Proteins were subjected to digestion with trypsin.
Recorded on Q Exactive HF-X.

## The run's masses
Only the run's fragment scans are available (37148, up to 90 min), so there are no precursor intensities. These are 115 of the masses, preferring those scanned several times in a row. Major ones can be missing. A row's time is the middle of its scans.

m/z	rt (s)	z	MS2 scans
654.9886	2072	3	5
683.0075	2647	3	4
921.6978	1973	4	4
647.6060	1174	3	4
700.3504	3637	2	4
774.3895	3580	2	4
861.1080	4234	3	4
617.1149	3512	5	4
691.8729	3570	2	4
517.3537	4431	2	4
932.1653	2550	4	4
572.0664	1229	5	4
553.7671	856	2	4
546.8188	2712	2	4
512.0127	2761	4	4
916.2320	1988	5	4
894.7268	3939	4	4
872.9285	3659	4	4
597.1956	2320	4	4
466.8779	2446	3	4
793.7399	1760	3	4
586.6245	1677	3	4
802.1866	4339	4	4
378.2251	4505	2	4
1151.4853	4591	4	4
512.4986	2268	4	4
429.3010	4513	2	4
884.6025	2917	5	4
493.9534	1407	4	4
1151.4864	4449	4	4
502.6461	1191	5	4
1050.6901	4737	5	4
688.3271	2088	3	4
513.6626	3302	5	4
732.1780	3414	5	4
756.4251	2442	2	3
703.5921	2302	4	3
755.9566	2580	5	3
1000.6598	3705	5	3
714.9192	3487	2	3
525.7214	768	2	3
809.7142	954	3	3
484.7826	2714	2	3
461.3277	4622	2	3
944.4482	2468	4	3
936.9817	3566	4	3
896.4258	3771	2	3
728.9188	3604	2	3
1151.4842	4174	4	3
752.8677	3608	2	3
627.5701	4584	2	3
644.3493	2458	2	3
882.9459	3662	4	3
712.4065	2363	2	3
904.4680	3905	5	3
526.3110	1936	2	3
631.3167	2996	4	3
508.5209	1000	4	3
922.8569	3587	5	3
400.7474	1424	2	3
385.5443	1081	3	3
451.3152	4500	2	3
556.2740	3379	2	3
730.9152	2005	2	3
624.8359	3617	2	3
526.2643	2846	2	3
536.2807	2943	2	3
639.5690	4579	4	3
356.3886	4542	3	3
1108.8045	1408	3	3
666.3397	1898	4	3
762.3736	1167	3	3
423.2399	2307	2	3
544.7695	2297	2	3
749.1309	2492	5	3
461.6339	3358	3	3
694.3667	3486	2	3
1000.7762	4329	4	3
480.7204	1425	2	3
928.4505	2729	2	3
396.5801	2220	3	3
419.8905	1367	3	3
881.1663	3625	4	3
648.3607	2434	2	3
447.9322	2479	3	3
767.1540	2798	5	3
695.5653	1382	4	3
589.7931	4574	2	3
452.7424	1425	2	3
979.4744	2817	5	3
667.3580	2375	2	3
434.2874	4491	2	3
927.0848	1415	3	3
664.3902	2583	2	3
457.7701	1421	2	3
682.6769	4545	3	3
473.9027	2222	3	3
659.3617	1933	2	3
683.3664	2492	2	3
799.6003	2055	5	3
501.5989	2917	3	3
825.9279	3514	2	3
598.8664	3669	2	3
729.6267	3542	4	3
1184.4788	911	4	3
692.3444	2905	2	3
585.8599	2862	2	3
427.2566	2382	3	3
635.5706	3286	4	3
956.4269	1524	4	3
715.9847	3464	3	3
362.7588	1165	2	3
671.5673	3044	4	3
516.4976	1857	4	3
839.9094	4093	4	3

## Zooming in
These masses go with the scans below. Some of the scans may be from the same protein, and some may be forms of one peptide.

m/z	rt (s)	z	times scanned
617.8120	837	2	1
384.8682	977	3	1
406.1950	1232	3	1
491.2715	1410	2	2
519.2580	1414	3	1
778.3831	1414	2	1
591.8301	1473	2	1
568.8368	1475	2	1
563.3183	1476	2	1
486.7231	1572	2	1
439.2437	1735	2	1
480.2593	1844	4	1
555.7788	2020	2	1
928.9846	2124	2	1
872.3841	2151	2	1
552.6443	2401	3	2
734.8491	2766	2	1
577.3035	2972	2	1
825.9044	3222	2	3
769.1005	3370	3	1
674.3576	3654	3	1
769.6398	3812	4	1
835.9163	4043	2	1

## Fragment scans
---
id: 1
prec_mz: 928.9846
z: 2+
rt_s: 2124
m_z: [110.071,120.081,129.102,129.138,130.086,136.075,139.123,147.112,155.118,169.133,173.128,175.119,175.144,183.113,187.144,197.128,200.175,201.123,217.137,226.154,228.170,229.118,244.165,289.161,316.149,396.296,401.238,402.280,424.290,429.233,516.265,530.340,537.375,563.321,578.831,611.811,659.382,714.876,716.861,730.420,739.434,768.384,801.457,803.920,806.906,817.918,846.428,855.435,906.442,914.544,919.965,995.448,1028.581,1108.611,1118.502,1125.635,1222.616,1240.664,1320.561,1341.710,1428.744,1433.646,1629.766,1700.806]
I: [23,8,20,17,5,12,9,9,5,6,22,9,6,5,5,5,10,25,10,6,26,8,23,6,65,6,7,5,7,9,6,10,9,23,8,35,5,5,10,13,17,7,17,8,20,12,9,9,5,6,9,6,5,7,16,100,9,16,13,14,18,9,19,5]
Fragment matches: 175.119 = y1; 289.161 = y2; 530.340 = y4; 659.382 = y5; 730.420 = y6; 801.457 = y7; 914.544 = y8; 1028.581 = y9; 1125.635 = y10; 563.321 = y10 2+; 1240.664 = y11; 1341.710 = y12; 1428.744 = y13; 714.876 = y13 2+; 201.123 = b2; 316.149 = b3; 429.233 = b4; 516.265 = b5; 1108.611 = y10-NH3; 183.113 = b2-H2O; 173.128 = a2; 401.238 = a4; 229.118 = internal-LD
Proposed peptide: SLDLSTDPNLAAEKINR - 0.99

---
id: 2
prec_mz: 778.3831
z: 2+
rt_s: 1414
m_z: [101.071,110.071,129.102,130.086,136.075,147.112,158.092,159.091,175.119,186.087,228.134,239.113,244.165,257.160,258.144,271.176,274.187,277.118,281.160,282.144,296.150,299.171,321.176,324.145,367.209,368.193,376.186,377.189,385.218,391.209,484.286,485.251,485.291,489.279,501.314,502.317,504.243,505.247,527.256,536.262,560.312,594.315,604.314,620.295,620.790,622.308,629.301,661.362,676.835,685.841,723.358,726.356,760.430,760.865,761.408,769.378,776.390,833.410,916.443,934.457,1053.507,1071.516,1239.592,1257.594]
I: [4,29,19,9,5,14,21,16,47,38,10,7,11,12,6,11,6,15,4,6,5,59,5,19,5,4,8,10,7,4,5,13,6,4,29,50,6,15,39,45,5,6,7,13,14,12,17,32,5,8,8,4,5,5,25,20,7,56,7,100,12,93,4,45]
Fragment matches: 175.119 = y1; 274.187 = y2; 489.279 = y4; 560.312 = y5; 661.362 = y6; 776.390 = y7; 833.410 = y8; 934.457 = y9; 1071.516 = y10; 536.262 = y10 2+; 1257.594 = y11; 629.301 = y11 2+; 685.841 = y12 2+; 186.087 = b2; 299.171 = b3; 485.251 = b4; 622.308 = b5; 723.358 = b6; 257.160 = y2-NH3; 385.218 = y3-NH3; 916.443 = y9-H2O; 1053.507 = y10-H2O; 527.256 = y10-H2O 2+; 1239.592 = y11-H2O; 620.295 = y11-H2O 2+; 620.790 = y11-NH3 2+; 676.835 = y12-H2O 2+; 281.160 = b3-H2O; 282.144 = b3-NH3; 158.092 = a2; 271.176 = a3; 594.315 = a5; 769.378 = parent-H2O 2+; 228.134 = internal-QV; 239.113 = internal-HT; 296.150 = internal-WH-CO; 324.145 = internal-WH; 101.071 = Imm-Q; 110.071 = Imm-H; 159.091 = Imm-W
Proposed peptide: NALWHTGDTASQVR - 0.99

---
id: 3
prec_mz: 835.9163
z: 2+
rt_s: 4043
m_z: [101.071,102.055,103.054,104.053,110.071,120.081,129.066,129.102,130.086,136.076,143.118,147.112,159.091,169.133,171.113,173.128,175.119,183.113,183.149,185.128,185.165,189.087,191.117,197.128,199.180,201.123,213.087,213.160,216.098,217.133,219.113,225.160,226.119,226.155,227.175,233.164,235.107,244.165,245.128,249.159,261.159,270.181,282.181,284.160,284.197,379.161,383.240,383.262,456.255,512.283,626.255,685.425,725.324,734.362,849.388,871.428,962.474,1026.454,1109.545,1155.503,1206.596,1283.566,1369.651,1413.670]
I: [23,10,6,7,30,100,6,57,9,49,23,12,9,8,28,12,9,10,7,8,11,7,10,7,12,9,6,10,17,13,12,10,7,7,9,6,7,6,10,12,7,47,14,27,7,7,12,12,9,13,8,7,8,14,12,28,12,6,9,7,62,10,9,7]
Fragment matches: 175.119 = y1; 456.255 = y4; 734.362 = y6; 849.388 = y7; 962.474 = y8; 1109.545 = y9; 1206.596 = y10; 1369.651 = y11; 189.087 = b2; 284.160 = b3-H2O; 104.053 = Imm-M; 120.081 = Imm-F; 136.076 = Imm-Y
Proposed peptide: TSIYPFLDFMPSPR - 0.99

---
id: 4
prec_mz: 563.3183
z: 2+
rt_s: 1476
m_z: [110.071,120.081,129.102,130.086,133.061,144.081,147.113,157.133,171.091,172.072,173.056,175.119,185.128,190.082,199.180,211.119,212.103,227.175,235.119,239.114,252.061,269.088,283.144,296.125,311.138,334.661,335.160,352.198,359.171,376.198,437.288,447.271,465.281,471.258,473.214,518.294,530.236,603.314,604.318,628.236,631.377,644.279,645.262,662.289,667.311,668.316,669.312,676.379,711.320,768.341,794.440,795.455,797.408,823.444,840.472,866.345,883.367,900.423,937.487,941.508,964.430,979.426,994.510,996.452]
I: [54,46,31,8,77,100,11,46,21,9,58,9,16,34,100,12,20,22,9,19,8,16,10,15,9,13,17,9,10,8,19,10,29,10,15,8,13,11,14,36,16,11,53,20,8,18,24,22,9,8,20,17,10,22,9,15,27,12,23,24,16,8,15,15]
Fragment matches: 147.113 = y1; 518.294 = y4; 631.377 = y5; 794.440 = y6; 941.508 = y7; 471.258 = y7 2+; 185.128 = b2; 129.102 = y1-H2O; 130.086 = y1-NH3; 157.133 = a2; 120.081 = Imm-F
Proposed peptide: AIFYINKEK - 0.90

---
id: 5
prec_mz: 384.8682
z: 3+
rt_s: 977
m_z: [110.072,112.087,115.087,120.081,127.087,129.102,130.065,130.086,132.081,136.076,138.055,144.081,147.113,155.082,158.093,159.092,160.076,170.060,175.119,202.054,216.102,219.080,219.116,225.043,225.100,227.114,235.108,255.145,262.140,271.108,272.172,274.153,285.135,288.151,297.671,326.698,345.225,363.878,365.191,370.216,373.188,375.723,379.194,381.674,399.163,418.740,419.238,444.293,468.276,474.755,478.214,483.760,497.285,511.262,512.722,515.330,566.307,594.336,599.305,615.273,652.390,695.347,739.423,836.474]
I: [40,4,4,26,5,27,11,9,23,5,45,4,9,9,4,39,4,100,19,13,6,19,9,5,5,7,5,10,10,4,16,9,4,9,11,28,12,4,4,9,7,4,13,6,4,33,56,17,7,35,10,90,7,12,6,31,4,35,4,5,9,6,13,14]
Fragment matches: 175.119 = y1; 272.172 = y2; 497.285 = y4; 594.336 = y5; 297.671 = y5 2+; 375.723 = y6 2+; 419.238 = y7 2+; 483.760 = y8 2+; 158.093 = y1-NH3; 255.145 = y2-NH3; 474.755 = y8-H2O 2+; 379.194 = parent-NH3 3+; 112.087 = Imm-R-NH3; 159.092 = Imm-W
Proposed peptide: WESRPPQPR - 0.99

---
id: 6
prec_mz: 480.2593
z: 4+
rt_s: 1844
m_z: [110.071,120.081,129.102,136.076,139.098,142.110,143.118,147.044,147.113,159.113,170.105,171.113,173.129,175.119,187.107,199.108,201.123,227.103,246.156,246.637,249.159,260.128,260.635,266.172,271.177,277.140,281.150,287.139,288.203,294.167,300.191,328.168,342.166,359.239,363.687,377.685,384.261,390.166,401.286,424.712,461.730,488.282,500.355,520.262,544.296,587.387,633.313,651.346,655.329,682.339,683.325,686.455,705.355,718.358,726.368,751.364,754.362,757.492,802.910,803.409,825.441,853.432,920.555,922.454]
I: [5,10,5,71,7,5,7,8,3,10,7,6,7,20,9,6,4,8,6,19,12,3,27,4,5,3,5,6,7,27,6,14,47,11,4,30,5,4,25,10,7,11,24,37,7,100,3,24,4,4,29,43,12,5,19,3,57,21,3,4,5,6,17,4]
Fragment matches: 175.119 = y1; 288.203 = y2; 359.239 = y3; 682.339 = y12 2+; 802.910 = y15 2+; 201.123 = b2; 271.177 = y2-NH3; 173.129 = a2; 110.071 = Imm-H; 803.409 = y15 2+ iso1
Proposed peptide: LSLGLAGDTHQEVHTALR - 0.75

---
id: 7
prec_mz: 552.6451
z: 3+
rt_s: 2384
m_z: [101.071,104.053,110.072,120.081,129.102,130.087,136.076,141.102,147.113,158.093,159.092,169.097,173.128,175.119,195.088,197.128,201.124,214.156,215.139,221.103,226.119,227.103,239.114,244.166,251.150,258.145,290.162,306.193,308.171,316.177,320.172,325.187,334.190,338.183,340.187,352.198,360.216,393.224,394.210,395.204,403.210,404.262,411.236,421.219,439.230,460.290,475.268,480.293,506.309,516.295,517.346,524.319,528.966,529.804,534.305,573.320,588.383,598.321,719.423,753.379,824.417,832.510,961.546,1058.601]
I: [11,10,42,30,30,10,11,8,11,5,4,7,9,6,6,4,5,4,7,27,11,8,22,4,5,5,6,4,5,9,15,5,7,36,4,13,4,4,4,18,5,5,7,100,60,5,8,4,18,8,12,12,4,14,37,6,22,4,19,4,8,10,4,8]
Fragment matches: 147.113 = y1; 404.262 = y3; 517.346 = y4; 588.383 = y5; 719.423 = y6; 360.216 = y6 2+; 832.510 = y7; 961.546 = y8; 1058.601 = y9; 529.804 = y9 2+; 573.320 = y10 2+; 528.966 = y14 3+; 169.097 = b2; 598.321 = b6; 824.417 = b8; 129.102 = y1-H2O; 130.087 = y1-NH3; 141.102 = a2; 101.071 = Imm-Q; 104.053 = Imm-M
Proposed peptide: APQLTSPELMALTRK - 0.99

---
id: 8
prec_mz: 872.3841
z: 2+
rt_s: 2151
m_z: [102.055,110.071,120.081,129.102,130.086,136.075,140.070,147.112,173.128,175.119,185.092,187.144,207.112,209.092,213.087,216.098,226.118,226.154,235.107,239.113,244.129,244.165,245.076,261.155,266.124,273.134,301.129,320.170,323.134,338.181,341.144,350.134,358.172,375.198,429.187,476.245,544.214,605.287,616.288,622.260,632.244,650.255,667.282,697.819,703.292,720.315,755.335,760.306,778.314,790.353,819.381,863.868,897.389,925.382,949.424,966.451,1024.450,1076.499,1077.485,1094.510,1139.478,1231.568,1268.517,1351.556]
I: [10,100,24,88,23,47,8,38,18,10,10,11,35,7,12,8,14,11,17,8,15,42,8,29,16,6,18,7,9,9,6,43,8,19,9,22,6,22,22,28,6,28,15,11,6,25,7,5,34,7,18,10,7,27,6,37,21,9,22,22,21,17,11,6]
Fragment matches: 147.112 = y1; 261.155 = y2; 375.198 = y3; 476.245 = y4; 605.287 = y5; 720.315 = y6; 819.381 = y7; 966.451 = y8; 1094.510 = y9; 1231.568 = y10; 616.288 = y10 2+; 697.819 = y11 2+; 755.335 = y12 2+; 235.107 = b2; 350.134 = b3; 650.255 = b5; 778.314 = b6; 925.382 = b7; 1024.450 = b8; 1139.478 = b9; 1268.517 = b10; 129.102 = y1-H2O; 130.086 = y1-NH3; 244.129 = y2-NH3; 358.172 = y3-NH3; 703.292 = y6-NH3; 949.424 = y8-NH3; 1076.499 = y9-H2O; 1077.485 = y9-NH3; 632.244 = b5-H2O; 760.306 = b6-H2O; 1351.556 = b11-H2O; 207.112 = a2; 622.260 = a5; 897.389 = a7; 863.868 = parent-NH3 2+; 216.098 = internal-TN; 245.076 = internal-DE; 266.124 = internal-HQ; 273.134 = internal-YH-CO; 301.129 = internal-YH; 429.187 = internal-YHQ; 544.214 = internal-DYHQ; 102.055 = Imm-E; 110.071 = Imm-H; 120.081 = Imm-F; 136.075 = Imm-Y
Proposed peptide: SFDYHQFVDETNNK - 0.99

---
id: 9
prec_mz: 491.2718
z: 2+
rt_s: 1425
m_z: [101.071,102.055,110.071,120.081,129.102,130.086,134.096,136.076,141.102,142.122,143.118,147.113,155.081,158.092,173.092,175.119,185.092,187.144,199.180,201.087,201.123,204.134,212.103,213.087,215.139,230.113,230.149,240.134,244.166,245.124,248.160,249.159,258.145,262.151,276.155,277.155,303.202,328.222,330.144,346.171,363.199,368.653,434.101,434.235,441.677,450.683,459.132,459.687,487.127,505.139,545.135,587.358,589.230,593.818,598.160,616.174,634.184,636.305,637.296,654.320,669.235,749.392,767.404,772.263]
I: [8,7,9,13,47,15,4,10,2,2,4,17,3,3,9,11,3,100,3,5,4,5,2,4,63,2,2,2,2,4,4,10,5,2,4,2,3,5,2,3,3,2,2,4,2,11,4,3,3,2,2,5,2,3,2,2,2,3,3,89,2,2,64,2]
Fragment matches: 175.119 = y1; 262.151 = y2; 363.199 = y3; 434.235 = y4; 654.320 = y6; 767.404 = y7; 215.139 = b2; 328.222 = b3; 158.092 = y1-NH3; 245.124 = y2-NH3; 346.171 = y3-NH3; 636.305 = y6-H2O; 637.296 = y6-NH3; 749.392 = y7-H2O; 187.144 = a2; 155.081 = internal-AT-H2O; 173.092 = internal-AT; 212.103 = internal-GAT-H2O; 230.113 = internal-GAT; 249.159 = internal-IY-CO; 277.155 = internal-IY; 136.076 = Imm-Y
Proposed peptide: TLIYGATSR - 0.99

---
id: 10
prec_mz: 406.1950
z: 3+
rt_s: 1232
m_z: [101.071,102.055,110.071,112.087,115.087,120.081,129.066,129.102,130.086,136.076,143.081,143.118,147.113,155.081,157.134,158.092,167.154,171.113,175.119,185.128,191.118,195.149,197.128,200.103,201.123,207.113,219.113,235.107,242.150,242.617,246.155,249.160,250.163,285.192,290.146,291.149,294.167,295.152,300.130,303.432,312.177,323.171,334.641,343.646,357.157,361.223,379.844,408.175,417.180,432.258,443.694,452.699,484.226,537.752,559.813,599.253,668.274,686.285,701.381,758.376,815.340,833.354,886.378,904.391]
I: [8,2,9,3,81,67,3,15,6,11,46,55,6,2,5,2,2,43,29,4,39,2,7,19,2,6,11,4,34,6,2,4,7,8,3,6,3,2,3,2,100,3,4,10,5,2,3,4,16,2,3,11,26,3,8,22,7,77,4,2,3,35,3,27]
Fragment matches: 175.119 = y1; 312.177 = y2; 484.226 = y4; 242.617 = y4 2+; 599.253 = y5; 300.130 = y5 2+; 686.285 = y6; 343.646 = y6 2+; 833.354 = y7; 417.180 = y7 2+; 904.391 = y8; 452.699 = y8 2+; 537.752 = y10 2+; 143.081 = b2; 200.103 = b3; 158.092 = y1-NH3; 294.167 = y2-H2O; 295.152 = y2-NH3; 668.274 = y6-H2O; 334.641 = y6-H2O 2+; 815.340 = y7-H2O; 408.175 = y7-H2O 2+; 886.378 = y8-H2O; 443.694 = y8-H2O 2+; 115.087 = a2; 101.071 = internal-AG-CO; 129.066 = internal-AG; 143.118 = internal-GL-CO; 157.134 = internal-LA-CO; 171.113 = internal-GL; 185.128 = internal-LA; 191.118 = internal-AF-CO; 207.113 = internal-FS-CO; 219.113 = internal-AF; 235.107 = internal-FS; 242.150 = internal-AGL; 110.071 = Imm-H; 112.087 = Imm-R-NH3; 120.081 = Imm-F
Proposed peptide: AAGLAFSDGDHR - 0.99

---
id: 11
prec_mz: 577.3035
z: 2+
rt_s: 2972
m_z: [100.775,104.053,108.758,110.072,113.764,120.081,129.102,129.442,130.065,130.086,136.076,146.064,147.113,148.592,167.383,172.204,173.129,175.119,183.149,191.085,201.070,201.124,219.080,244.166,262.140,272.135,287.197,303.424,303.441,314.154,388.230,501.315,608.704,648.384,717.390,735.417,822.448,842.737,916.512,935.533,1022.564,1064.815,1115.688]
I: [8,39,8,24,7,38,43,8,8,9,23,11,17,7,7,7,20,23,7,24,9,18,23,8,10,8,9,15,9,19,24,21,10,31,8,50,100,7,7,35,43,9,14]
Fragment matches: 175.119 = y1; 388.230 = y3; 501.315 = y4; 648.384 = y5; 735.417 = y6; 822.448 = y7; 935.533 = y8; 1022.564 = y9; 219.080 = b2; 272.135 = y2-NH3; 201.070 = b2-H2O; 314.154 = b3-H2O; 191.085 = a2; 173.129 = internal-SL-CO; 201.124 = internal-SL; 104.053 = Imm-M; 120.081 = Imm-F
Proposed peptide: MSLSSFIVNR - 0.99

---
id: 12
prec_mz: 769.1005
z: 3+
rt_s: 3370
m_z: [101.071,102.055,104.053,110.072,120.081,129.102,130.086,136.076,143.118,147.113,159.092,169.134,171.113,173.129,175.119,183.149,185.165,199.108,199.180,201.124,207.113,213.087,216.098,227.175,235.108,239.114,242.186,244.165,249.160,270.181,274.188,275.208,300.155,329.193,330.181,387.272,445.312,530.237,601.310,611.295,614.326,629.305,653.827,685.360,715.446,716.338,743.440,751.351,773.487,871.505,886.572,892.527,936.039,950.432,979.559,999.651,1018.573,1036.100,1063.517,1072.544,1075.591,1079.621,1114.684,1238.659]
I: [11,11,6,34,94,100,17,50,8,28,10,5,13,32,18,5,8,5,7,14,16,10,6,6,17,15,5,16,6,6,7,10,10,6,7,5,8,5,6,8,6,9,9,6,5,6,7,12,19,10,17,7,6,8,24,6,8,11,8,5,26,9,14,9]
Fragment matches: 147.113 = y1; 275.208 = y2; 445.312 = y4; 773.487 = y7; 886.572 = y8; 999.651 = y9; 1114.684 = y10; 892.527 = y15 2+; 936.039 = y16 2+; 979.559 = y17 2+; 1036.100 = y18 2+; 1079.621 = y19 2+; 235.108 = b2; 950.432 = b8; 1063.517 = b9; 653.827 = b11 2+; 129.102 = y1-H2O; 130.086 = y1-NH3; 330.181 = b3-H2O; 207.113 = a2; 143.118 = internal-LG-CO; 171.113 = internal-LG; 173.129 = internal-SI-CO; 199.180 = internal-IL-CO; 201.124 = internal-SI; 216.098 = internal-SQ; 227.175 = internal-IL; 242.186 = internal-LK; 101.071 = Imm-Q; 110.072 = Imm-H; 120.081 = Imm-F; 136.076 = Imm-Y
Proposed peptide: FSISSHYQLKDILSQLGIKK - 0.99

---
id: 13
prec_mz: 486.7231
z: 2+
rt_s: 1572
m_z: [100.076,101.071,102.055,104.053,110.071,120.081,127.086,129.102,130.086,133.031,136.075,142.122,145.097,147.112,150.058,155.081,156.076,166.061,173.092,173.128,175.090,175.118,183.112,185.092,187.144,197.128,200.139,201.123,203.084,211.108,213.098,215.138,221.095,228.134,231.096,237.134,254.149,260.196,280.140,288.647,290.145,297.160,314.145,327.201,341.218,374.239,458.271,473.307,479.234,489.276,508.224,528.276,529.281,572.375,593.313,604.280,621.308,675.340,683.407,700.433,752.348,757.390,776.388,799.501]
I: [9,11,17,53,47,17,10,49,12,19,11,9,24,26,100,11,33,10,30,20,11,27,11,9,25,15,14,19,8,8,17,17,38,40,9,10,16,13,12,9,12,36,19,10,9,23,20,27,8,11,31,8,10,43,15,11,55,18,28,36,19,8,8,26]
Fragment matches: 150.058 = y1; 221.095 = y2; 280.140 = b3; 508.224 = b5; 621.308 = b6; 752.348 = b7; 203.084 = y2-H2O; 604.280 = b6-NH3; 593.313 = a6; 479.234 = internal-HNNL; 104.053 = Imm-M; 110.071 = Imm-H
Proposed peptide: AAHNNLMAM - 0.99

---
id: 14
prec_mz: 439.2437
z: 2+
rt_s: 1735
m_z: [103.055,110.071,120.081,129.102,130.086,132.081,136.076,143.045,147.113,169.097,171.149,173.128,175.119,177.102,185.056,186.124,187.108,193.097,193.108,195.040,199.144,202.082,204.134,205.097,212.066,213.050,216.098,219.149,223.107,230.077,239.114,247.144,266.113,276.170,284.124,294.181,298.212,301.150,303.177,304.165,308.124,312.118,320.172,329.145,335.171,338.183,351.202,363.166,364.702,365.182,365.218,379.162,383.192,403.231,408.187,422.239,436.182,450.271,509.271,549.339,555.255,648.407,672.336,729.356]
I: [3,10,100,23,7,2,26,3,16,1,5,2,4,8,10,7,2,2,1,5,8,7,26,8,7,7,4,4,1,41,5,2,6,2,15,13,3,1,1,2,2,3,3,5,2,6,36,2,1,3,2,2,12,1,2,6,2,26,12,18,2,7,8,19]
Fragment matches: 147.113 = y1; 204.134 = y2; 351.202 = y3; 450.271 = y4; 549.339 = y5; 648.407 = y6; 230.077 = b2; 329.145 = b3; 129.102 = y1-H2O; 130.086 = y1-NH3; 186.124 = y2-H2O; 187.108 = y2-NH3; 212.066 = b2-H2O; 213.050 = b2-NH3; 312.118 = b3-NH3; 509.271 = b5-H2O; 202.082 = a2; 301.150 = a3; 171.149 = internal-VV-CO; 177.102 = internal-FG-CO; 199.144 = internal-VV; 205.097 = internal-FG; 219.149 = internal-VF-CO; 247.144 = internal-VF; 298.212 = internal-VVV; 304.165 = internal-VFG; 403.231 = internal-VVFG; 120.081 = Imm-F
Proposed peptide: DNVVVFGK - 0.99

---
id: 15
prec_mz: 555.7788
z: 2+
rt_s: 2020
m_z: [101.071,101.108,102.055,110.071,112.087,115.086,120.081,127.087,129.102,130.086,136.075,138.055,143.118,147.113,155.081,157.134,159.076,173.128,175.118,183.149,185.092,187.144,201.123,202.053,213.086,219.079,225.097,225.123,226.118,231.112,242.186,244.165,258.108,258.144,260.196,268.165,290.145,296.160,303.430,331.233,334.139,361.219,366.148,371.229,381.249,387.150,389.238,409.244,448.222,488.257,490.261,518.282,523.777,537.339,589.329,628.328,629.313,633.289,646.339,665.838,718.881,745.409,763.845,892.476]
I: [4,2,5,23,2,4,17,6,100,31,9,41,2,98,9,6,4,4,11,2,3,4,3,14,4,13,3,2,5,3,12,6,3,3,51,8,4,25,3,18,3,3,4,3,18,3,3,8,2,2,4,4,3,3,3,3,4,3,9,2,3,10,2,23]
Fragment matches: 147.113 = y1; 260.196 = y2; 389.238 = y3; 518.282 = y4; 646.339 = y5; 745.409 = y6; 892.476 = y7; 219.079 = b2; 366.148 = b3; 129.102 = y1-H2O; 130.086 = y1-NH3; 242.186 = y2-H2O; 371.229 = y3-H2O; 628.328 = y5-H2O; 629.313 = y5-NH3; 155.081 = b2-CH4SO; 523.777 = parent-CH4SO 2+; 387.150 = internal-QEE; 101.071 = Imm-Q; 101.108 = Imm-K; 102.055 = Imm-E; 120.081 = Imm-F
Proposed peptide: AM[+15.9949]FVQEELK - 0.99

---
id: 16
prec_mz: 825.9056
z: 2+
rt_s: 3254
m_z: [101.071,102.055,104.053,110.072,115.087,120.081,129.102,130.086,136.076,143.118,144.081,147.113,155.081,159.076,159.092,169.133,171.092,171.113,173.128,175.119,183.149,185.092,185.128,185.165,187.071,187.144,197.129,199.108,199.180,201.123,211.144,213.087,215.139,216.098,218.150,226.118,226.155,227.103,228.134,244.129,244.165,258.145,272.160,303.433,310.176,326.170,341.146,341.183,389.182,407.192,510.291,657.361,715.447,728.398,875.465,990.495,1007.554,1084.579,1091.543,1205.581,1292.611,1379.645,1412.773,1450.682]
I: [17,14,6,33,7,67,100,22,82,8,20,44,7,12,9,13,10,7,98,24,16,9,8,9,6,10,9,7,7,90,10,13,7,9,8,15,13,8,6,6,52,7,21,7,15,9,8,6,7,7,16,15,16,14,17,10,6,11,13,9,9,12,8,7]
Fragment matches: 147.113 = y1; 310.176 = y2; 510.291 = y4; 657.361 = y5; 728.398 = y6; 875.465 = y7; 990.495 = y8; 1091.543 = y9; 1205.581 = y10; 1292.611 = y11; 1379.645 = y12; 1450.682 = y13; 201.123 = b2; 272.160 = b3; 129.102 = y1-H2O; 130.086 = y1-NH3; 341.183 = b4-H2O; 173.128 = a2; 244.165 = a3; 159.076 = internal-AS; 185.128 = internal-LA; 216.098 = internal-NT; 120.081 = Imm-F; 136.076 = Imm-Y
Proposed peptide: SLASSNTDFAFSLYK - 0.99

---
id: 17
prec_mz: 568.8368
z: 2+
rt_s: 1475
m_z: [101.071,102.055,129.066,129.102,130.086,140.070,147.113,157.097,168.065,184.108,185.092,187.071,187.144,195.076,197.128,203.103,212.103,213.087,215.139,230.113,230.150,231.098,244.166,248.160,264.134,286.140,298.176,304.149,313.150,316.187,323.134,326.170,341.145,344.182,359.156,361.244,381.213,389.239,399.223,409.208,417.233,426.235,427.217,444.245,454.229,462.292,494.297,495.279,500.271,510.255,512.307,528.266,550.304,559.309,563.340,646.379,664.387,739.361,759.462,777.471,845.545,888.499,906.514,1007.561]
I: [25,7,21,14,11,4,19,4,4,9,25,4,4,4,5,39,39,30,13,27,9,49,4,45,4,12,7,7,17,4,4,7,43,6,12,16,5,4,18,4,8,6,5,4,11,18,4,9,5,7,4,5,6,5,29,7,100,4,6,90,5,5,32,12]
Fragment matches: 147.113 = y1; 248.160 = y2; 361.244 = y3; 845.545 = y7; 129.102 = y1-H2O; 130.086 = y1-NH3; 230.150 = y2-H2O; 101.071 = a1; 264.134 = a2
Proposed peptide: QYSLVK[+57.0215]ITK - 0.35

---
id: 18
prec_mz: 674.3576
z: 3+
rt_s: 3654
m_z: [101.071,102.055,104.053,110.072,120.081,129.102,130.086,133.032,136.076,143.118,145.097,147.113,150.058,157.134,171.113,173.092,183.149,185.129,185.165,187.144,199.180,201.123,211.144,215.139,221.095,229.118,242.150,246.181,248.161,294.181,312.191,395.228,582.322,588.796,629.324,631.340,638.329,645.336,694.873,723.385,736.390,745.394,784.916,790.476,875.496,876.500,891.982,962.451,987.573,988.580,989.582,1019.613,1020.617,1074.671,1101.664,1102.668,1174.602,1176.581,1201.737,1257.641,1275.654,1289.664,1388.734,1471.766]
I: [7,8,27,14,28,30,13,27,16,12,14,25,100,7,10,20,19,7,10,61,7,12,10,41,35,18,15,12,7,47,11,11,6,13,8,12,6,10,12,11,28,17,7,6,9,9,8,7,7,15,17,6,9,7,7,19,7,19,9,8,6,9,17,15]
Fragment matches: 150.058 = y1; 221.095 = y2; 215.139 = b2; 1176.581 = b10; 588.796 = b10 2+; 1289.664 = b11; 645.336 = b11 2+; 1388.734 = b12; 694.873 = b12 2+; 745.394 = b13 2+; 1471.766 = b13-H2O; 736.390 = b13-H2O 2+; 784.916 = b14-H2O 2+; 891.982 = b16-H2O 2+; 187.144 = a2; 145.097 = internal-TA-CO; 173.092 = internal-TA; 183.149 = internal-PL-CO; 201.123 = internal-SL; 211.144 = internal-PL; 229.118 = internal-LD; 242.150 = internal-LQ; 294.181 = internal-TPL-H2O; 312.191 = internal-TPL; 101.071 = Imm-Q; 104.053 = Imm-M; 110.072 = Imm-H
Proposed peptide: TILQMSLDHHIVTPLTAM - 0.90

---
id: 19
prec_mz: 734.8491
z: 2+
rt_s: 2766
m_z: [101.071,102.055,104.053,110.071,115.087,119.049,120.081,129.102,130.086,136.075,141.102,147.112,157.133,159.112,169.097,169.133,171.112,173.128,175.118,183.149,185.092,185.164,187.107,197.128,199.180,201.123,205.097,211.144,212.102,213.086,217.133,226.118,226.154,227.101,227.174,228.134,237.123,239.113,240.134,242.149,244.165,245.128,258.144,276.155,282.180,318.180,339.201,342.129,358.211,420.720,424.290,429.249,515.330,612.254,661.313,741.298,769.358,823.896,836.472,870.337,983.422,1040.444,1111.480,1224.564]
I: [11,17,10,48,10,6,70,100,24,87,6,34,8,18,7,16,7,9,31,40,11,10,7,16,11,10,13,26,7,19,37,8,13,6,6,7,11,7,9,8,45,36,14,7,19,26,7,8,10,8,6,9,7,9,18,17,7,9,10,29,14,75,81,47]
Fragment matches: 175.118 = y1; 612.254 = y4; 741.298 = y5; 870.337 = y6; 983.422 = y7; 1040.444 = y8; 1111.480 = y9; 1224.564 = y10; 661.313 = y11 2+; 245.128 = b2; 358.211 = b3; 429.249 = b4; 217.133 = a2; 171.112 = internal-GL; 183.149 = internal-PL-CO; 211.144 = internal-PL; 242.149 = internal-LAG; 282.180 = internal-PLA; 339.201 = internal-PLAG; 102.055 = Imm-E; 120.081 = Imm-F; 136.075 = Imm-Y
Proposed peptide: FPLAGLEENYC[+57.0215]R - 0.99

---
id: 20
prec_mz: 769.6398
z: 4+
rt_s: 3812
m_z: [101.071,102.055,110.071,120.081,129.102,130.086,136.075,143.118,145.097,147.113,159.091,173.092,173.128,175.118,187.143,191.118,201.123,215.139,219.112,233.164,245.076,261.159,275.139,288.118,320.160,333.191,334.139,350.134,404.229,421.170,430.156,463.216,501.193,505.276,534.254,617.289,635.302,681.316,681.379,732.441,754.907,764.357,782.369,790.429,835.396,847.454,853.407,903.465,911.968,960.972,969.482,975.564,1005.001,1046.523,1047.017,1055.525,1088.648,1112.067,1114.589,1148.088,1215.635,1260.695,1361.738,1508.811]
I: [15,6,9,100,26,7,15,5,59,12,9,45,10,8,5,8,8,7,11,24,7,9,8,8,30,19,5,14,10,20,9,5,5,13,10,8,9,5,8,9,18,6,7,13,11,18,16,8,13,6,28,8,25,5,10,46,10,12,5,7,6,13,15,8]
Fragment matches: 147.113 = y1; 333.191 = y2; 404.229 = y3; 505.276 = y4; 732.441 = y6; 975.564 = y8; 1088.648 = y9; 1260.695 = y11; 1361.738 = y12; 681.379 = y12 2+; 1508.811 = y13; 754.907 = y13 2+; 790.429 = y14 2+; 911.968 = y16 2+; 969.482 = y17 2+; 1005.001 = y18 2+; 1055.525 = y19 2+; 1112.067 = y20 2+; 173.092 = b2; 320.160 = b3; 635.302 = b6; 782.369 = b7; 853.407 = b8; 129.102 = y1-H2O; 130.086 = y1-NH3; 903.465 = y16-NH3 2+; 960.972 = y17-NH3 2+; 1046.523 = y19-H2O 2+; 1047.017 = y19-NH3 2+; 617.289 = b6-H2O; 764.357 = b7-H2O; 835.396 = b8-H2O; 145.097 = a2; 173.128 = internal-IS-CO; 187.143 = internal-IT-CO; 191.118 = internal-AF-CO; 201.123 = internal-IS; 215.139 = internal-IT; 219.112 = internal-AF; 233.164 = internal-FI-CO; 245.076 = internal-DE; 261.159 = internal-FI; 288.118 = internal-TAD; 334.139 = internal-DFA; 350.134 = internal-SDF; 421.170 = internal-SDFA; 430.156 = internal-ADEN; 463.216 = internal-FISD; 102.055 = Imm-E; 120.081 = Imm-F; 159.091 = Imm-W
Proposed peptide: TAFISDFAITADENAFTGDIKDKVTAWK - 0.99

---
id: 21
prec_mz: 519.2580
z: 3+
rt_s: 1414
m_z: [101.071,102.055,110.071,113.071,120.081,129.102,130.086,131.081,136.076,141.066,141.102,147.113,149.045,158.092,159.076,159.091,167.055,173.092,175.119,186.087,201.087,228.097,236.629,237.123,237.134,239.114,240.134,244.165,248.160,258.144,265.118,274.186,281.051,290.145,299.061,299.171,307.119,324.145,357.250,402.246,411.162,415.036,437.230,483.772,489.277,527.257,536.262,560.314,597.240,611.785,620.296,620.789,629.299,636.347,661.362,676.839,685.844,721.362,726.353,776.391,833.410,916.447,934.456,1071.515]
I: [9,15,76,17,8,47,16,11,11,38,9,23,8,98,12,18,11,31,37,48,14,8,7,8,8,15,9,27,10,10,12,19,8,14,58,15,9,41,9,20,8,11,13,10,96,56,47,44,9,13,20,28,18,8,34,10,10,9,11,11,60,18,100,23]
The same neutral mass as scan 2, in a different charge state and at about the same time. Recurring here: scan 2's y6, y7, y8, y9, y10, y10 2+, y11 2+ and y12 2+.
Fragment matches: 175.119 = y1; 274.186 = y2; 402.246 = y3; 489.277 = y4; 560.314 = y5; 661.362 = y6; 776.391 = y7; 833.410 = y8; 934.456 = y9; 1071.515 = y10; 536.262 = y10 2+; 629.299 = y11 2+; 685.844 = y12 2+; 721.362 = y13 2+; 186.087 = b2; 299.171 = b3; 236.629 = y4-NH3 2+; 916.447 = y9-H2O; 527.257 = y10-H2O 2+; 620.296 = y11-H2O 2+; 620.789 = y11-NH3 2+; 676.839 = y12-H2O 2+; 158.092 = a2; 131.081 = internal-TG-CO; 141.066 = internal-TG-H2O; 159.076 = internal-TG; 173.092 = internal-TA; 239.114 = internal-HT; 324.145 = internal-WH; 411.162 = internal-HTGD; 437.230 = internal-LWH; 101.071 = Imm-Q; 110.071 = Imm-H; 159.091 = Imm-W
Proposed peptide: NALWHTGDTASQVR - 0.99

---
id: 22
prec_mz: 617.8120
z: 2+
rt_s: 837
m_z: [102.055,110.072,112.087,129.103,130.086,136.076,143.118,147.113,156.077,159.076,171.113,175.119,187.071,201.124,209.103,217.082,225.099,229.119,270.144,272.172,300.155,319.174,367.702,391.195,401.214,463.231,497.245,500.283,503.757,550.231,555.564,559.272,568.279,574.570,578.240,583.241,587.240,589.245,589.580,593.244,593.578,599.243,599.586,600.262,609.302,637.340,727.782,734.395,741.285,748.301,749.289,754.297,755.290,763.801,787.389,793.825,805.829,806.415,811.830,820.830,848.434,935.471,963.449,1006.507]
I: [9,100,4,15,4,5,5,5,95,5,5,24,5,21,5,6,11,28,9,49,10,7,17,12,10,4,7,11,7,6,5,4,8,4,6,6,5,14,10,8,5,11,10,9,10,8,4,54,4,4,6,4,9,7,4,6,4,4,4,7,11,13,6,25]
Fragment matches: 175.119 = y1; 272.172 = y2; 401.214 = y3; 500.283 = y4; 637.340 = y5; 319.174 = y5 2+; 734.395 = y6; 367.702 = y6 2+; 848.434 = y7; 935.471 = y8; 1006.507 = y9; 503.757 = y9 2+; 568.279 = y10 2+; 229.119 = b2; 300.155 = b3; 963.449 = b9; 559.272 = y10-H2O 2+; 201.124 = a2; 609.302 = parent-NH3 2+; 159.076 = internal-AS; 463.231 = internal-PHVE; 102.055 = Imm-E; 110.072 = Imm-H; 112.087 = Imm-R-NH3
Proposed peptide: VEASNPHVEPR - 0.99

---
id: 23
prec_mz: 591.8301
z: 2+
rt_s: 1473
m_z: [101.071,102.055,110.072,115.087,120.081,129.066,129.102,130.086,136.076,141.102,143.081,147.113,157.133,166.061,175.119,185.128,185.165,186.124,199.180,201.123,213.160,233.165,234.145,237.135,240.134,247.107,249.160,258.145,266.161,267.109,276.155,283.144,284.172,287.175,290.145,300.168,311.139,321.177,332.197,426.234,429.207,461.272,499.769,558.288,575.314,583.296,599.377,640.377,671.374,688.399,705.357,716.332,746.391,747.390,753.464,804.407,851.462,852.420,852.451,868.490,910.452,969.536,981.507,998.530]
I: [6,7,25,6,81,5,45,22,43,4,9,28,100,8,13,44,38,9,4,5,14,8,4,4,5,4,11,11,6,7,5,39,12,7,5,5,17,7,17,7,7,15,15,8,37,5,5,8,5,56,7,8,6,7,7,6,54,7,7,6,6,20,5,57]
Against scan 4, the neutral mass is about 57.02 Da heavier. Recurring here: that scan's b2 and y1. Shifted by that mass, divided by the ion's charge: scan 4's y4 to 575.314, y5 to 688.399, y6 to 851.462, y7 to 998.530, y7 2+ to 499.769.
Fragment matches: 147.113 = y1; 276.155 = y2; 461.272 = y3; 575.314 = y4; 688.399 = y5; 851.462 = y6; 426.234 = y6 2+; 998.530 = y7; 499.769 = y7 2+; 185.128 = b2; 332.197 = b3; 129.102 = y1-H2O; 130.086 = y1-NH3; 258.145 = y2-H2O; 558.288 = y4-NH3; 671.374 = y5-NH3; 981.507 = y7-NH3; 705.357 = b6-NH3; 157.133 = a2; 283.144 = internal-FY-CO; 300.168 = internal-NK[+57.0215]; 311.139 = internal-FY; 429.207 = internal-NK[+57.0215]E; 102.055 = Imm-E; 120.081 = Imm-F; 136.076 = Imm-Y
Proposed peptide: AIFYINK[+57.0215]EK - 0.75

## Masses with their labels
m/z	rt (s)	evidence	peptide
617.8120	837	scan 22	VEASNPHVEPR
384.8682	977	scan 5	WESRPPQPR
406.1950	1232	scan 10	AAGLAFSDGDHR
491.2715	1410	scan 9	TLIYGATSR
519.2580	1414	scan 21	NALWHTGDTASQVR
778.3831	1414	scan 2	NALWHTGDTASQVR
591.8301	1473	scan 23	AIFYINK[+57.0215]EK (uncertain)
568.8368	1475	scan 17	QYSLVK[+57.0215]ITK (only a guess)
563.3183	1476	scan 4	AIFYINKEK
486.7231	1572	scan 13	AAHNNLMAM
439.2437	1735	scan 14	DNVVVFGK
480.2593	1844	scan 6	LSLGLAGDTHQEVHTALR (uncertain)
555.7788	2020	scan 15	AM[+15.9949]FVQEELK
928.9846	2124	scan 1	SLDLSTDPNLAAEKINR
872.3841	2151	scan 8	SFDYHQFVDETNNK
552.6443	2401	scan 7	APQLTSPELMALTRK
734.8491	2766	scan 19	FPLAGLEENYC[+57.0215]R
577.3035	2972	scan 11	MSLSSFIVNR
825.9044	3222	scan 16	SLASSNTDFAFSLYK
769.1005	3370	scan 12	FSISSHYQLKDILSQLGIKK
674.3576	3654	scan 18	TILQMSLDHHIVTPLTAM
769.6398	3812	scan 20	TAFISDFAITADENAFTGDIKDKVTAWK
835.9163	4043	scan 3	TSIYPFLDFMPSPR